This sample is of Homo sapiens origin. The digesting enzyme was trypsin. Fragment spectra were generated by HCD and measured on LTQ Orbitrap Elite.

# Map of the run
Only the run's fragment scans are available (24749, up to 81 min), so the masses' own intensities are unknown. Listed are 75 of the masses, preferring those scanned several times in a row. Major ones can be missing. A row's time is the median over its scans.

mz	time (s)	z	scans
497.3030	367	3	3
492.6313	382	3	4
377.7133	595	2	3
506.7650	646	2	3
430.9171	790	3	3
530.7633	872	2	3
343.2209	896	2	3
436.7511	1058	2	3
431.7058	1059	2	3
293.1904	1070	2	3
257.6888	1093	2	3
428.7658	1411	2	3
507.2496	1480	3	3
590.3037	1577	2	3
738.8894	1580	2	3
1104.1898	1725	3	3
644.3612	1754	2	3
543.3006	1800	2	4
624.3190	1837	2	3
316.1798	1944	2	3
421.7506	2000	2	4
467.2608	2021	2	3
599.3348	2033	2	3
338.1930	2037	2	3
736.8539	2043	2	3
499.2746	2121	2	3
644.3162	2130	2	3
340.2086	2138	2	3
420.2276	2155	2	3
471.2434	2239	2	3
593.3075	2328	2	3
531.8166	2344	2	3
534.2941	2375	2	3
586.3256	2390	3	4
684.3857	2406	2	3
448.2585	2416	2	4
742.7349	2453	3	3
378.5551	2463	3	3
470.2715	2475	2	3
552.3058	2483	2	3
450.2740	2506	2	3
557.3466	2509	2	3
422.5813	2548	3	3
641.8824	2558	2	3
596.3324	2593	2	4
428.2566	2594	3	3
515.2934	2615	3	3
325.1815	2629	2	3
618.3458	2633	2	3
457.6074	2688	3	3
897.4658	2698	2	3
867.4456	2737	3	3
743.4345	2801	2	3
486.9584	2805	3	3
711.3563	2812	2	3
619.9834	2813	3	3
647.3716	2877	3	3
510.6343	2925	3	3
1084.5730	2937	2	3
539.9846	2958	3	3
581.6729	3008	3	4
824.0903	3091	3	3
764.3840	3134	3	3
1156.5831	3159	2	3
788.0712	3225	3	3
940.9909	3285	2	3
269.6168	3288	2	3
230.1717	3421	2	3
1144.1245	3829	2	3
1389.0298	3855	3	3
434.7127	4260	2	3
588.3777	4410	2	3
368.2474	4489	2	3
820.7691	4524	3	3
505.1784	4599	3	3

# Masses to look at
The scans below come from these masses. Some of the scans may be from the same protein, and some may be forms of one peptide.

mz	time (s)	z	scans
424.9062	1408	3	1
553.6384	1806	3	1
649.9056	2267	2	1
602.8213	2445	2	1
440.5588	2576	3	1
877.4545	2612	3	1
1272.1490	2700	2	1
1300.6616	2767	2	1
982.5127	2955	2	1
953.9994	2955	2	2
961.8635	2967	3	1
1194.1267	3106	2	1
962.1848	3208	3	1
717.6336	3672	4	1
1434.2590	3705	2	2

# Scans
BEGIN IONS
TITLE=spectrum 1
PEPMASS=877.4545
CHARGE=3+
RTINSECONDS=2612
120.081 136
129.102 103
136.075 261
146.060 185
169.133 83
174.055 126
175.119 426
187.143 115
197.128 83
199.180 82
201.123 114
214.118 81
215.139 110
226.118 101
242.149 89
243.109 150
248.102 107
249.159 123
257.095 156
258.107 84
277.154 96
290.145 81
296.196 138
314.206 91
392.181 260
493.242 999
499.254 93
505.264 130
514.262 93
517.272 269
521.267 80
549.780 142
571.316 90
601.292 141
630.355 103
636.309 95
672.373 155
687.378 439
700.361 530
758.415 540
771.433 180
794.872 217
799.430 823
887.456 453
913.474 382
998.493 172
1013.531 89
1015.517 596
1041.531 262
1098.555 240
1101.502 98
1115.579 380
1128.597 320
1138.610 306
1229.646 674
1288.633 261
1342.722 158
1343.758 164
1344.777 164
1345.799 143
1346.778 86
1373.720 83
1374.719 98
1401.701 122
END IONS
Best match: RVEESVVNQGW(+3.99)ITLQEAGINLDR, probability 90%
Protein: Bifunctional ligase/repressor BirA (birA, P06709, Escherichia coli), a common contaminant
Interpreted peaks:
m/z 120.081: b2-NH3++
m/z 175.119: y1
m/z 187.143: int IT-CO
m/z 197.128: int IT-H2O
m/z 214.118: int VN
m/z 215.139: int IT
m/z 242.149: int LQ
m/z 243.109: int NQ
m/z 248.102: int GW(+3.99)
m/z 258.107: int QE
m/z 290.145: y2
m/z 514.262: b4
m/z 517.272: y4
m/z 521.267: b9++
m/z 549.780: b10++
m/z 601.292: b5
m/z 630.355: y5
m/z 636.309: b11-NH3++
m/z 687.378: y6
m/z 700.361: b6
m/z 758.415: y7
m/z 771.433: a7
m/z 799.430: b7
m/z 887.456: y8
m/z 913.474: b8
m/z 998.493: y9-NH3
m/z 1013.531: a9
m/z 1015.517: y9
m/z 1041.531: b9
m/z 1098.555: b10
m/z 1128.597: y10
m/z 1229.646: y11
m/z 1288.633: b11
m/z 1342.722: y12
m/z 1373.720: a12
m/z 1374.719: a12 isotope
m/z 1401.701: b12

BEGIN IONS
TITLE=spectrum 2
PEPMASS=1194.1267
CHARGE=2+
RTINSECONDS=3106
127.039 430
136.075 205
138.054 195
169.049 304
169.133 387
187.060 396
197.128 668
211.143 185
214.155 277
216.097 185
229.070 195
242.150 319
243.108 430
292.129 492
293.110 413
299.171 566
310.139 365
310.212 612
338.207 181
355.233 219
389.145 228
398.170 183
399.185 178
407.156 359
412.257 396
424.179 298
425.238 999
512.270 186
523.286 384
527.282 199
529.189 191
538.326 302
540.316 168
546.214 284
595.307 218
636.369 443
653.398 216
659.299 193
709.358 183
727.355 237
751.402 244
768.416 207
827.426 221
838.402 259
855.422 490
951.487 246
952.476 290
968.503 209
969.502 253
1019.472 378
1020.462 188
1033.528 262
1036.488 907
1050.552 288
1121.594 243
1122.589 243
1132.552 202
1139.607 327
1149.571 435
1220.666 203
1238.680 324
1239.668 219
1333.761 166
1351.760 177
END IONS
Best match: QILGQLDGGSVAVLPVIDSTNQY, probability 99%
Protein: Bifunctional ligase/repressor BirA (birA, P06709, Escherichia coli), a common contaminant
Interpreted peaks:
m/z 136.075: Imm-Y
m/z 169.133: int PV-CO
m/z 197.128: int PV
m/z 211.143: int LP
m/z 214.155: a2
m/z 216.097: int TN
m/z 242.150: b2
m/z 243.108: int NQ
m/z 292.129: y2-H2O
m/z 293.110: y2-NH3
m/z 299.171: int LGQ
m/z 310.139: y2
m/z 310.212: int VLP
m/z 338.207: b3-NH3
m/z 355.233: b3
m/z 407.156: y3-NH3
m/z 412.257: b4
m/z 424.179: y3
m/z 425.238: int PVID
m/z 512.270: int PVIDS
m/z 523.286: b5-NH3
m/z 540.316: b5
m/z 636.369: b6-NH3
m/z 653.398: b6
m/z 751.402: b7-NH3
m/z 768.416: b7
m/z 951.487: b10-H2O
m/z 952.476: b10-NH3
m/z 969.502: b10
m/z 1019.472: y9-NH3
m/z 1036.488: y9
m/z 1050.552: b11-H2O
m/z 1121.594: b12-H2O
m/z 1122.589: b12-NH3
m/z 1132.552: y10-NH3
m/z 1139.607: b12
m/z 1149.571: y10
m/z 1220.666: b13-H2O
m/z 1238.680: b13
m/z 1333.761: b14-H2O
m/z 1351.760: b14

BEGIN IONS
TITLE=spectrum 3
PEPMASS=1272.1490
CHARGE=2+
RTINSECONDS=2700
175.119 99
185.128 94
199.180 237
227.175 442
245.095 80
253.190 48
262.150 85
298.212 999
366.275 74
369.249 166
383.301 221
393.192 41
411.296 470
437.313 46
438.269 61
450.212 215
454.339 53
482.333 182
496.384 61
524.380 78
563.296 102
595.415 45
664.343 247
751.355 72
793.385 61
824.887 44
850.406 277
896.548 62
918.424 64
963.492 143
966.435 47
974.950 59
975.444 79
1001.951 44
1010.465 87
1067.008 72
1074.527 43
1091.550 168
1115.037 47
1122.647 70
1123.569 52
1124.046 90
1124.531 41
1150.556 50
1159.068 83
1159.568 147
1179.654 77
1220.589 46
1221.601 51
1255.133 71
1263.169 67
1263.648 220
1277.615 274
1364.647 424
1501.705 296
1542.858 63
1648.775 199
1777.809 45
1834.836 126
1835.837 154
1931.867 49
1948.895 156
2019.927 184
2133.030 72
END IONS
Best match: LIALLANGEFHSGEQLGETLGMSR, probability 99%
Protein: Bifunctional ligase/repressor BirA (birA, P06709, Escherichia coli), a common contaminant
Interpreted peaks:
m/z 175.119: y1
m/z 185.128: int IA
m/z 199.180: a2
m/z 227.175: b2
m/z 262.150: y2
m/z 298.212: b3
m/z 369.249: int ALLA
m/z 383.301: a4
m/z 393.192: y3
m/z 411.296: b4
m/z 450.212: y4
m/z 496.384: a5
m/z 524.380: b5
m/z 563.296: y5
m/z 595.415: b6
m/z 664.343: y6
m/z 751.355: y14++
m/z 793.385: y7
m/z 824.887: y15++
m/z 850.406: y8
m/z 963.492: y9
m/z 966.435: y18-NH3++
m/z 974.950: y18++
m/z 975.444: y18++ isotope
m/z 1001.951: y19-NH3++
m/z 1010.465: y19++
m/z 1067.008: y20++
m/z 1074.527: y10-NH3
m/z 1091.550: y10
m/z 1115.037: y21-NH3++
m/z 1150.556: y22-NH3++
m/z 1159.068: y22++
m/z 1159.568: y22++ isotope
m/z 1179.654: b11
m/z 1220.589: y11
m/z 1221.601: y11 isotope
m/z 1263.648: prec-NH3++
m/z 1277.615: y12
m/z 1364.647: y13
m/z 1501.705: y14
m/z 1648.775: y15
m/z 1777.809: y16
m/z 1834.836: y17
m/z 1835.837: y17 isotope
m/z 1931.867: y18-NH3
m/z 1948.895: y18
m/z 2019.927: y19

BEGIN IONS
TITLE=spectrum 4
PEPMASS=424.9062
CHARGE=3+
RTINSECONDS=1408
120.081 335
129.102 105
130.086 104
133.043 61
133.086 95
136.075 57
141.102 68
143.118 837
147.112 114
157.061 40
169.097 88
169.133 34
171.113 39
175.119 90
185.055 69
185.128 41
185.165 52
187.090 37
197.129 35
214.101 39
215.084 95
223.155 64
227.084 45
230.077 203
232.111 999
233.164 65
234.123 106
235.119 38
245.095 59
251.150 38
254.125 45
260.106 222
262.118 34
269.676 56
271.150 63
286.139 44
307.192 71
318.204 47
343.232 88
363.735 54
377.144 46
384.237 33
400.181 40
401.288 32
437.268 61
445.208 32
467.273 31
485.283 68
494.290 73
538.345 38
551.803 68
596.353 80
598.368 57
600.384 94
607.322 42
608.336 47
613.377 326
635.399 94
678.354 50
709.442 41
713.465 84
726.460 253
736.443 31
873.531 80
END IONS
Best match: (+57.02)-LDNFINRPVK, probability 85%
Protein: Bifunctional ligase/repressor BirA (birA, P06709, Escherichia coli), a common contaminant
Interpreted peaks:
m/z 120.081: Imm-F
m/z 129.102: y1-H2O
m/z 130.086: y1-NH3
m/z 143.118: a1
m/z 147.112: y1
m/z 169.133: int PV-CO
m/z 171.113: b1
m/z 197.129: int PV
m/z 230.077: int DN
m/z 234.123: int NF-CO
m/z 262.118: int NF
m/z 271.150: int NR
m/z 286.139: b2
m/z 307.192: y5++
m/z 343.232: y3
m/z 363.735: y6++
m/z 377.144: int DNF
m/z 384.237: int INR
m/z 400.181: b3
m/z 437.268: y7++
m/z 467.273: int NRPV
m/z 494.290: y8++
m/z 551.803: y9++
m/z 596.353: y5-NH3
m/z 613.377: y5
m/z 726.460: y6
m/z 873.531: y7

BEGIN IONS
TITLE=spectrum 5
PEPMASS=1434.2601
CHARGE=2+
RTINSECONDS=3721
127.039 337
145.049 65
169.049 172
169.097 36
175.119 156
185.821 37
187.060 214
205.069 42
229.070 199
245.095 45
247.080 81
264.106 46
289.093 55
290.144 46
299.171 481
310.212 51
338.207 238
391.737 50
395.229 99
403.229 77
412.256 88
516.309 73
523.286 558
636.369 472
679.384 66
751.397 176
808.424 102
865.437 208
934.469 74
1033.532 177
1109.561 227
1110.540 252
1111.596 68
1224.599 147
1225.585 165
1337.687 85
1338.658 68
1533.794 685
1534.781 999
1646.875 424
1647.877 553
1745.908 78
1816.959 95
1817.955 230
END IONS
Best match: (-17.03)-QILGQLDGGSVAVLPVIDSTNQYLLDR, probability 99%
Protein: Bifunctional ligase/repressor BirA (birA, P06709, Escherichia coli), a common contaminant
Interpreted peaks:
m/z 175.119: y1
m/z 290.144: y2
m/z 299.171: int LGQ
m/z 310.212: a3
m/z 338.207: b3
m/z 395.229: b4
m/z 403.229: y3
m/z 412.256: int ILGQ
m/z 516.309: y4
m/z 523.286: b5
m/z 636.369: b6
m/z 679.384: y5
m/z 751.397: b7
m/z 808.424: b8
m/z 865.437: b9
m/z 934.469: b10-H2O
m/z 1033.532: b11-H2O
m/z 1109.561: y9
m/z 1224.599: y10
m/z 1337.687: y11
m/z 1533.794: y13
m/z 1646.875: y14
m/z 1647.877: y14 isotope
m/z 1745.908: y15
m/z 1816.959: y16

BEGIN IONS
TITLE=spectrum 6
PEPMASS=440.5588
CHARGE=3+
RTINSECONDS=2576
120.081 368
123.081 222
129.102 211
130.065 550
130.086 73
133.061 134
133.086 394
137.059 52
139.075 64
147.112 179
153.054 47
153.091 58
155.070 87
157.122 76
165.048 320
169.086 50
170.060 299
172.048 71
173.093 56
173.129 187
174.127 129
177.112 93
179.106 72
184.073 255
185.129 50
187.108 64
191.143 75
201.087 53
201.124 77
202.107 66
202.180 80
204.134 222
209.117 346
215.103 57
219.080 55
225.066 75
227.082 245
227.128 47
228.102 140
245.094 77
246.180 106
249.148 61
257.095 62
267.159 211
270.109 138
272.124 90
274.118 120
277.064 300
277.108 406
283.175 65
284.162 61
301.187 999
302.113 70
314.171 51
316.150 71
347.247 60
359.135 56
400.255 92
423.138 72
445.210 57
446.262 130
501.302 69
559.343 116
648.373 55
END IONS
Best match: DWGVDVFTVPGK, probability 99%
Protein: Bifunctional ligase/repressor BirA (birA, P06709, Escherichia coli), a common contaminant
Interpreted peaks:
m/z 120.081: Imm-F
m/z 129.102: y1-H2O
m/z 130.086: y1-NH3
m/z 147.112: y1
m/z 187.108: y2-NH3
m/z 204.134: y2
m/z 272.124: int GVD
m/z 274.118: a2
m/z 283.175: y3-H2O
m/z 284.162: y3-NH3
m/z 301.187: y3
m/z 302.113: b2
m/z 314.171: int VDV
m/z 359.135: b3
m/z 400.255: y4
m/z 501.302: y5
m/z 648.373: y6

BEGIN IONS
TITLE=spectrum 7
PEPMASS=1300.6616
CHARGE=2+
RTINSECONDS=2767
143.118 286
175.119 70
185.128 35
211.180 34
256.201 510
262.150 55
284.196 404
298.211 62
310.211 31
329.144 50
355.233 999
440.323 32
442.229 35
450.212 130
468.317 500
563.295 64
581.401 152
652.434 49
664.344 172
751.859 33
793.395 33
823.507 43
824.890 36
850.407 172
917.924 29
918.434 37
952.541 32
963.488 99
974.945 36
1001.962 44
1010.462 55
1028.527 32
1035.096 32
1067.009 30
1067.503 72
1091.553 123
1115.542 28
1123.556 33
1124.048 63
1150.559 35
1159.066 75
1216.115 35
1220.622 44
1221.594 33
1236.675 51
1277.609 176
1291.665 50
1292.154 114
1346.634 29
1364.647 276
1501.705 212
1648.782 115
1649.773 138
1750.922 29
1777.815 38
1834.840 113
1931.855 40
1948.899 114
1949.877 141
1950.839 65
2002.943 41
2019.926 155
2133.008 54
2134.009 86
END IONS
Against scan 3, this peptide measures about 57.03 Da heavier. Shared peaks include scan 3's y16, y17, y18, y18++, y19, y19++, y20++ and y22++. Shifted by that mass: scan 3's b2 to 284.196, b3 to 355.233, b4 to 468.317, b5 to 581.401, b6 to 652.434.
Best match: (+57.02)-LIALLANGEFHSGEQLGETLGMSR, probability 75%
Protein: Bifunctional ligase/repressor BirA (birA, P06709, Escherichia coli), a common contaminant, if the peptide is right
Interpreted peaks:
m/z 143.118: a1
m/z 175.119: y1
m/z 185.128: int IA
m/z 256.201: a2
m/z 262.150: y2
m/z 284.196: b2
m/z 298.211: int IAL
m/z 355.233: b3
m/z 440.323: a4
m/z 450.212: y4
m/z 468.317: b4
m/z 563.295: y5
m/z 581.401: b5
m/z 652.434: b6
m/z 664.344: y6
m/z 793.395: y7
m/z 823.507: b8
m/z 824.890: y15++
m/z 850.407: y8
m/z 917.924: y17++
m/z 952.541: b9
m/z 963.488: y9
m/z 974.945: y18++
m/z 1001.962: y19-NH3++
m/z 1010.462: y19++
m/z 1067.009: y20++
m/z 1067.503: y20++ isotope
m/z 1091.553: y10
m/z 1123.556: y21++
m/z 1150.559: y22-NH3++
m/z 1159.066: y22++
m/z 1236.675: b11
m/z 1277.609: y12
m/z 1291.665: prec-H2O++
m/z 1292.154: prec-NH3++
m/z 1346.634: y13-H2O
m/z 1364.647: y13
m/z 1501.705: y14
m/z 1648.782: y15
m/z 1649.773: y15 isotope
m/z 1750.922: b16
m/z 1777.815: y16
m/z 1834.840: y17
m/z 1931.855: y18-NH3
m/z 1948.899: y18
m/z 2019.926: y19
m/z 2133.008: y20
m/z 2134.009: y20 isotope

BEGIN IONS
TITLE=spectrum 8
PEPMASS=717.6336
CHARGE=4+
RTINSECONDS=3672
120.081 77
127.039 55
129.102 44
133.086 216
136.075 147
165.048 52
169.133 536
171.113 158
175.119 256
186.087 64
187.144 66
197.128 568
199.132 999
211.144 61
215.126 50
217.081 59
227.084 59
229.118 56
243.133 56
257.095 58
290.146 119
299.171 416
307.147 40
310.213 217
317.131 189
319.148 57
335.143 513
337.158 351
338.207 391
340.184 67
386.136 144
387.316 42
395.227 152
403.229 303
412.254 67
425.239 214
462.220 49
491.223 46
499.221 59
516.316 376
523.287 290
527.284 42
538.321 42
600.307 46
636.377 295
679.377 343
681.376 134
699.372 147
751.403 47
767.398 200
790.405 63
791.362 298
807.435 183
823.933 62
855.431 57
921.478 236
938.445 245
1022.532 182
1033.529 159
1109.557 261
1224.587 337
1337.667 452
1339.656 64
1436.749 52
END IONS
The same neutral mass as scan 5, at another charge. Shared peaks include that scan's y1, y2, y3, y4, y5, y9, y10 and y11.
Best match: (-17.03)-QILGQLDGGSVAVLPVIDSTNQYLLDR, probability 99%
Protein: Bifunctional ligase/repressor BirA (birA, P06709, Escherichia coli), a common contaminant
Interpreted peaks:
m/z 136.075: Imm-Y
m/z 171.113: int LG
m/z 175.119: y1
m/z 186.087: int GQ
m/z 197.128: a2
m/z 211.144: int LP
m/z 229.118: int LD
m/z 290.146: y2
m/z 299.171: int LGQ
m/z 310.213: a3
m/z 338.207: b3
m/z 395.227: b4
m/z 403.229: y3
m/z 412.254: int ILGQ
m/z 425.239: int PVID
m/z 516.316: y4
m/z 523.287: b5
m/z 636.377: b6
m/z 679.377: y5
m/z 751.403: b7
m/z 767.398: y13++
m/z 790.405: b8-H2O
m/z 807.435: y6
m/z 823.933: y14++
m/z 921.478: y7
m/z 1022.532: y8
m/z 1033.529: b11-H2O
m/z 1109.557: y9
m/z 1224.587: y10
m/z 1337.667: y11
m/z 1436.749: y12

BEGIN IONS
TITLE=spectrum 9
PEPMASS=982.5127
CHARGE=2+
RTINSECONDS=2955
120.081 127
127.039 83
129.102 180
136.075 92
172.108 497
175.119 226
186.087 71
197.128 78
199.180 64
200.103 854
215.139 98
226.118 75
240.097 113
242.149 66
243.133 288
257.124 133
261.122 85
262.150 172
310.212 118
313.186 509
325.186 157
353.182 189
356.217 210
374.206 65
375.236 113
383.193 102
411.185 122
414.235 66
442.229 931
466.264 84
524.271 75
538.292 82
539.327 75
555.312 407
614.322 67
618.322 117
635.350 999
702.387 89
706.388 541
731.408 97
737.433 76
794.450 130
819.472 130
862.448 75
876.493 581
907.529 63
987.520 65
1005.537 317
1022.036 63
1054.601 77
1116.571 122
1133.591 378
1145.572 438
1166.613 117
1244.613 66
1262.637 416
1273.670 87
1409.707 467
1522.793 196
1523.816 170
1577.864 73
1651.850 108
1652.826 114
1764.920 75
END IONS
Best match: (+57.02)-AALELFEQEGLAPYLSR, probability 75%
Protein: Bifunctional ligase/repressor BirA (birA, P06709, Escherichia coli), a common contaminant, if the peptide is right
Interpreted peaks:
m/z 120.081: Imm-F
m/z 136.075: Imm-Y
m/z 172.108: a2
m/z 175.119: y1
m/z 200.103: b2
m/z 215.139: int LE-CO
m/z 242.149: int GLA
m/z 243.133: int LE
m/z 261.122: int PY
m/z 262.150: y2
m/z 313.186: b3
m/z 356.217: int LEL
m/z 374.206: int PYL
m/z 375.236: y3
m/z 414.235: a4
m/z 442.229: b4
m/z 538.292: y4
m/z 555.312: b5
m/z 618.322: y5-NH3
m/z 635.350: y5
m/z 702.387: b6
m/z 706.388: y6
m/z 819.472: y7
m/z 876.493: y8
m/z 987.520: y9-H2O
m/z 1005.537: y9
m/z 1116.571: y10-NH3
m/z 1133.591: y10
m/z 1244.613: y11-H2O
m/z 1262.637: y11
m/z 1409.707: y12
m/z 1522.793: y13
m/z 1651.850: y14
m/z 1764.920: y15

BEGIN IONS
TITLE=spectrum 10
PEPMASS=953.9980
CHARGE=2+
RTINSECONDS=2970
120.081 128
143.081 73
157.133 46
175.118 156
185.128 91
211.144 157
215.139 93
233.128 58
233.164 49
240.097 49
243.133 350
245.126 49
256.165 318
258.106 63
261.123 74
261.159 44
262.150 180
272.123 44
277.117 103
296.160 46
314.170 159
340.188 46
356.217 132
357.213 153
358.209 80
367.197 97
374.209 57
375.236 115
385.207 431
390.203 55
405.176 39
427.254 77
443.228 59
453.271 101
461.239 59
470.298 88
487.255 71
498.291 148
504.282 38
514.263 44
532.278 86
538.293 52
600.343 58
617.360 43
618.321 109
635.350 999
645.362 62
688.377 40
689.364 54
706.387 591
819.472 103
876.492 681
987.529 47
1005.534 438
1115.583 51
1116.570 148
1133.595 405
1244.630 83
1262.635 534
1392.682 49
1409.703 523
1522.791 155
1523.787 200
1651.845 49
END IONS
Best match: AALELFEQEGLAPYLSR, probability 99%
Protein: Bifunctional ligase/repressor BirA (birA, P06709, Escherichia coli), a common contaminant
Interpreted peaks:
m/z 120.081: Imm-F
m/z 143.081: b2
m/z 157.133: int AL-CO
m/z 175.118: y1
m/z 185.128: int AL
m/z 215.139: int LE-CO
m/z 233.128: int PY-CO
m/z 233.164: int LF-CO
m/z 240.097: int EQ-H2O
m/z 243.133: int LE
m/z 245.126: y2-NH3
m/z 256.165: b3
m/z 258.106: int EQ
m/z 261.123: int PY
m/z 261.159: int LF
m/z 262.150: y2
m/z 277.117: int FE
m/z 296.160: int ALE-H2O
m/z 314.170: int ALE
m/z 356.217: int LEL
m/z 357.213: a4
m/z 358.209: y3-NH3
m/z 367.197: b4-H2O
m/z 374.209: int PYL
m/z 375.236: y3
m/z 385.207: b4
m/z 390.203: int ELF
m/z 405.176: int FEQ
m/z 427.254: int ALEL
m/z 461.239: int PYLS
m/z 470.298: a5
m/z 498.291: b5
m/z 538.293: y4
m/z 617.360: a6
m/z 618.321: y5-NH3
m/z 635.350: y5
m/z 645.362: b6
m/z 688.377: y6-H2O
m/z 689.364: y6-NH3
m/z 706.387: y6
m/z 819.472: y7
m/z 876.492: y8
m/z 987.529: y9-H2O
m/z 1005.534: y9
m/z 1115.583: y10-H2O
m/z 1116.570: y10-NH3
m/z 1133.595: y10
m/z 1244.630: y11-H2O
m/z 1262.635: y11
m/z 1392.682: y12-NH3
m/z 1409.703: y12
m/z 1522.791: y13
m/z 1523.787: y13 isotope

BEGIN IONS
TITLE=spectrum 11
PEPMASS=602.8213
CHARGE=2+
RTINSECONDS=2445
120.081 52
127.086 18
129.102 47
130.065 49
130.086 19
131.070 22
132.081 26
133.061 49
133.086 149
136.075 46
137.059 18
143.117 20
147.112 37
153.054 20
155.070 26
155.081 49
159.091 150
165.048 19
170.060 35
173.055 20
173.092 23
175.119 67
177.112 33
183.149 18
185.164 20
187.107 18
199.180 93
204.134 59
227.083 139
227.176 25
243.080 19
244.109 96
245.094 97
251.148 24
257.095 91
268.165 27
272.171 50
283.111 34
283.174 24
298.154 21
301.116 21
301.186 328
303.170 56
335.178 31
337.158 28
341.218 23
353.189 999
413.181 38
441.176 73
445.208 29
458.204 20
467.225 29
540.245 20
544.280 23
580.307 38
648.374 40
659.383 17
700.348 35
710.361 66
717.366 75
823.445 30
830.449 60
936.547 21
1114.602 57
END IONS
Against scan 6, the neutral mass is about 115.03 Da lighter. The peaks in common include that scan's y1, y2, y3 and y6. Moved by the same mass: that scan's b3 to 244.109 (b2 here).
Best match: WGVDVFTVPGK, probability 99%
Protein: Bifunctional ligase/repressor BirA (birA, P06709, Escherichia coli), a common contaminant
Interpreted peaks:
m/z 120.081: Imm-F
m/z 129.102: y1-H2O
m/z 130.086: y1-NH3
m/z 147.112: y1
m/z 159.091: Imm-W
m/z 187.107: y2-NH3
m/z 204.134: y2
m/z 244.109: b2
m/z 301.186: y3
m/z 458.204: b4
m/z 648.374: y6

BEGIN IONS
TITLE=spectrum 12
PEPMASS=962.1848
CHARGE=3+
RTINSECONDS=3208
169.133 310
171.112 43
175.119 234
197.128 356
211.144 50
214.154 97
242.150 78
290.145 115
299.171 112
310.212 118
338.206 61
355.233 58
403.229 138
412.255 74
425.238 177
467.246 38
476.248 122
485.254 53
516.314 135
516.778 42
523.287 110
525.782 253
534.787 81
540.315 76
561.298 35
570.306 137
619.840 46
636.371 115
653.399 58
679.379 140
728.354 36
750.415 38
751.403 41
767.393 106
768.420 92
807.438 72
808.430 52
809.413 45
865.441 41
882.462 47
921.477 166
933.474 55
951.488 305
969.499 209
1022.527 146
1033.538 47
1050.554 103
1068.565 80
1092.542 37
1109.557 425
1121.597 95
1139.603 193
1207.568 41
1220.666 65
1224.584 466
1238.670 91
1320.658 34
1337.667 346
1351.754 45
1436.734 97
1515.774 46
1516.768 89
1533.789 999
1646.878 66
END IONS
Compared with scan 5, this peptide measures about 17.03 Da heavier. The peaks in common include scan 5's y3, y4, y5, y9, y10, y11, y13 and y14. Moved by the same mass: that scan's b3 to 355.233, b4 to 412.255, b5 to 540.315, b6 to 653.399, b7 to 768.420.
Best match: QILGQLDGGSVAVLPVIDSTNQYLLDR, probability 99%
Protein: Bifunctional ligase/repressor BirA (birA, P06709, Escherichia coli), a common contaminant
Interpreted peaks:
m/z 169.133: int PV-CO
m/z 171.112: int LG
m/z 175.119: y1
m/z 197.128: int PV
m/z 211.144: int LP
m/z 214.154: a2
m/z 242.150: b2
m/z 290.145: y2
m/z 299.171: int LGQ
m/z 310.212: int VLP
m/z 338.206: b3-NH3
m/z 355.233: b3
m/z 403.229: y3
m/z 412.255: b4
m/z 425.238: int PVID
m/z 516.314: y4
m/z 523.287: b5-NH3
m/z 540.315: b5
m/z 636.371: b6-NH3
m/z 653.399: b6
m/z 679.379: y5
m/z 750.415: b7-H2O
m/z 751.403: b7-NH3
m/z 767.393: y13++
m/z 768.420: b7
m/z 807.438: y6
m/z 865.441: b9-NH3
m/z 882.462: b9
m/z 921.477: y7
m/z 951.488: b10-H2O
m/z 969.499: b10
m/z 1022.527: y8
m/z 1050.554: b11-H2O
m/z 1068.565: b11
m/z 1109.557: y9
m/z 1121.597: b12-H2O
m/z 1139.603: b12
m/z 1207.568: y10-NH3
m/z 1220.666: b13-H2O
m/z 1224.584: y10
m/z 1238.670: b13
m/z 1337.667: y11
m/z 1351.754: b14
m/z 1436.734: y12
m/z 1515.774: y13-H2O
m/z 1516.768: y13-NH3
m/z 1533.789: y13
m/z 1646.878: y14

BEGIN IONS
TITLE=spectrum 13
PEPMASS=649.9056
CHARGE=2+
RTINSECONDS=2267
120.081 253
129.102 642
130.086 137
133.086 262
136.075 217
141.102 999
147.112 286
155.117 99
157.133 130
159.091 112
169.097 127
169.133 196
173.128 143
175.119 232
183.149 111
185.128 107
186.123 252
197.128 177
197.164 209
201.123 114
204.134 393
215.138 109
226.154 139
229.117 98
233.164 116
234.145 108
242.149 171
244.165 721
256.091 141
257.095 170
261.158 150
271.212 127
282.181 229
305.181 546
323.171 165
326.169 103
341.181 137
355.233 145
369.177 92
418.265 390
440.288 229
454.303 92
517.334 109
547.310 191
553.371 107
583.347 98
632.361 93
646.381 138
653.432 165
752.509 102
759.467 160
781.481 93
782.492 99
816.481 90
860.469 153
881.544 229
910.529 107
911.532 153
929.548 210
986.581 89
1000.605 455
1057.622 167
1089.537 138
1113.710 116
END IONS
Best match: no peptide assigned

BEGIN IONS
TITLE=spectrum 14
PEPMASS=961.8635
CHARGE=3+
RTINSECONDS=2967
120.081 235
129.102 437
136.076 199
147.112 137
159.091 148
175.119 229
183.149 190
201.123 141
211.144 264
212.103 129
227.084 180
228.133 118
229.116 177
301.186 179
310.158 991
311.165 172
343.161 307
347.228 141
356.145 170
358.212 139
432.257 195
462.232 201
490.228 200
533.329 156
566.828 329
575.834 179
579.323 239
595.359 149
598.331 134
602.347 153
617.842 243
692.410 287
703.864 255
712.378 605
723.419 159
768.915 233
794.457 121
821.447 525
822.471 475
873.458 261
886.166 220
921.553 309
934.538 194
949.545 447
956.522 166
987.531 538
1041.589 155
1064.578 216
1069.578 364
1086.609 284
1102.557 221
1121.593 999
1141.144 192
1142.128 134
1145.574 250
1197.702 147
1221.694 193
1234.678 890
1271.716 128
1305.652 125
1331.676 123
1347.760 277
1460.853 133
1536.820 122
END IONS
Best match: LDNFINRPVK(+226.08)LIIGDKEIFGISR, probability 90%
Protein: Bifunctional ligase/repressor BirA (birA, P06709, Escherichia coli), a common contaminant
Interpreted peaks:
m/z 120.081: Imm-F
m/z 175.119: y1
m/z 201.123: a2
m/z 228.133: int IN
m/z 229.116: b2
m/z 343.161: b3
m/z 358.212: y3-NH3
m/z 432.257: y4
m/z 462.232: a4
m/z 490.228: b4
m/z 579.323: y5
m/z 617.842: y11++
m/z 692.410: y6
m/z 703.864: b10-NH3++
m/z 712.378: b10++
m/z 768.915: b11++
m/z 821.447: y7
m/z 873.458: b7
m/z 949.545: y8
m/z 1041.589: a9
m/z 1064.578: y9
m/z 1069.578: b9
m/z 1121.593: y10
m/z 1141.144: y18++
m/z 1234.678: y11
m/z 1347.760: y12
m/z 1460.853: y13
m/z 1536.820: b11

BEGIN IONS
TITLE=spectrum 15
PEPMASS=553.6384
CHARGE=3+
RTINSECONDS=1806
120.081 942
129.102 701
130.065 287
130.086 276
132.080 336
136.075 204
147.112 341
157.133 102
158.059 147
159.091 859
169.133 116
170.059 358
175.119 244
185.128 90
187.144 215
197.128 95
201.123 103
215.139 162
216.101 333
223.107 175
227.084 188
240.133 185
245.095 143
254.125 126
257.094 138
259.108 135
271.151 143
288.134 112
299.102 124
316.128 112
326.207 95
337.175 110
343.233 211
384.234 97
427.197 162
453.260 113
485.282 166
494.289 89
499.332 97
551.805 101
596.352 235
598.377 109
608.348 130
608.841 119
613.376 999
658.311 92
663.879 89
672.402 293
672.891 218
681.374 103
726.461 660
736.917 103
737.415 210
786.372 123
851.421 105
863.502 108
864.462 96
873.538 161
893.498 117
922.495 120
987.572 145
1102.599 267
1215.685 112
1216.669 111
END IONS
Compared with scan 4, this peptide measures about 386.20 Da heavier. Shared peaks include that scan's y1, y3, y5, y6, y7, y8++ and y9++. Shifted by that mass: that scan's b3 to 786.372 (b6 here).
Best match: WEKLDNFINRPVK, probability 99%
Protein: Bifunctional ligase/repressor BirA (birA, P06709, Escherichia coli), a common contaminant
Interpreted peaks:
m/z 120.081: Imm-F
m/z 129.102: y1-H2O
m/z 130.086: y1-NH3
m/z 147.112: y1
m/z 159.091: Imm-W
m/z 169.133: int PV-CO
m/z 197.128: int PV
m/z 271.151: int NR
m/z 288.134: a2
m/z 316.128: b2
m/z 326.207: y3-NH3
m/z 343.233: y3
m/z 384.234: int INR
m/z 427.197: b3-NH3
m/z 494.289: y8++
m/z 499.332: y4
m/z 551.805: y9++
m/z 596.352: y5-NH3
m/z 608.348: y10++
m/z 613.376: y5
m/z 663.879: y11-NH3++
m/z 672.402: y11++
m/z 726.461: y6
m/z 736.917: y12++
m/z 786.372: b6
m/z 873.538: y7
m/z 987.572: y8
m/z 1102.599: y9
m/z 1215.685: y10

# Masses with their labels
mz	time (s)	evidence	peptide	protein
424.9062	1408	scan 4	(+57.02)-LDNFINRPVK	birA of Escherichia coli, a contaminant
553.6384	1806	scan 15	WEKLDNFINRPVK	birA of Escherichia coli, a contaminant
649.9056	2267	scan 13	unknown	-
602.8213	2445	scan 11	WGVDVFTVPGK	birA of Escherichia coli, a contaminant
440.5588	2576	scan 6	DWGVDVFTVPGK	birA of Escherichia coli, a contaminant
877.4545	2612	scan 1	RVEESVVNQGW(+3.99)ITLQEAGINLDR	birA of Escherichia coli, a contaminant
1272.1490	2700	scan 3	LIALLANGEFHSGEQLGETLGMSR	birA of Escherichia coli, a contaminant
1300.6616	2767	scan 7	(+57.02)-LIALLANGEFHSGEQLGETLGMSR (uncertain)	birA of Escherichia coli, a contaminant, if the peptide is right
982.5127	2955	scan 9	(+57.02)-AALELFEQEGLAPYLSR (uncertain)	birA of Escherichia coli, a contaminant, if the peptide is right
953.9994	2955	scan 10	AALELFEQEGLAPYLSR	birA of Escherichia coli, a contaminant
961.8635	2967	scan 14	LDNFINRPVK(+226.08)LIIGDKEIFGISR	birA of Escherichia coli, a contaminant
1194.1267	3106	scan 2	QILGQLDGGSVAVLPVIDSTNQY	birA of Escherichia coli, a contaminant
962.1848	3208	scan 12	QILGQLDGGSVAVLPVIDSTNQYLLDR	birA of Escherichia coli, a contaminant
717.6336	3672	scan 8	(-17.03)-QILGQLDGGSVAVLPVIDSTNQYLLDR	birA of Escherichia coli, a contaminant
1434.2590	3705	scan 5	(-17.03)-QILGQLDGGSVAVLPVIDSTNQYLLDR	birA of Escherichia coli, a contaminant

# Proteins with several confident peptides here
- Scans 1, 2, 3, 4, 5, 6, 8, 10, 11, 12, 14 and 15: 10 peptides of Bifunctional ligase/repressor BirA (birA, P06709, Escherichia coli), a common contaminant. These scans cover residues 10-33, 45-56, 71-97, 213-235 and 248-290 of its 321 residues. Scans 7 and 9 may belong here too.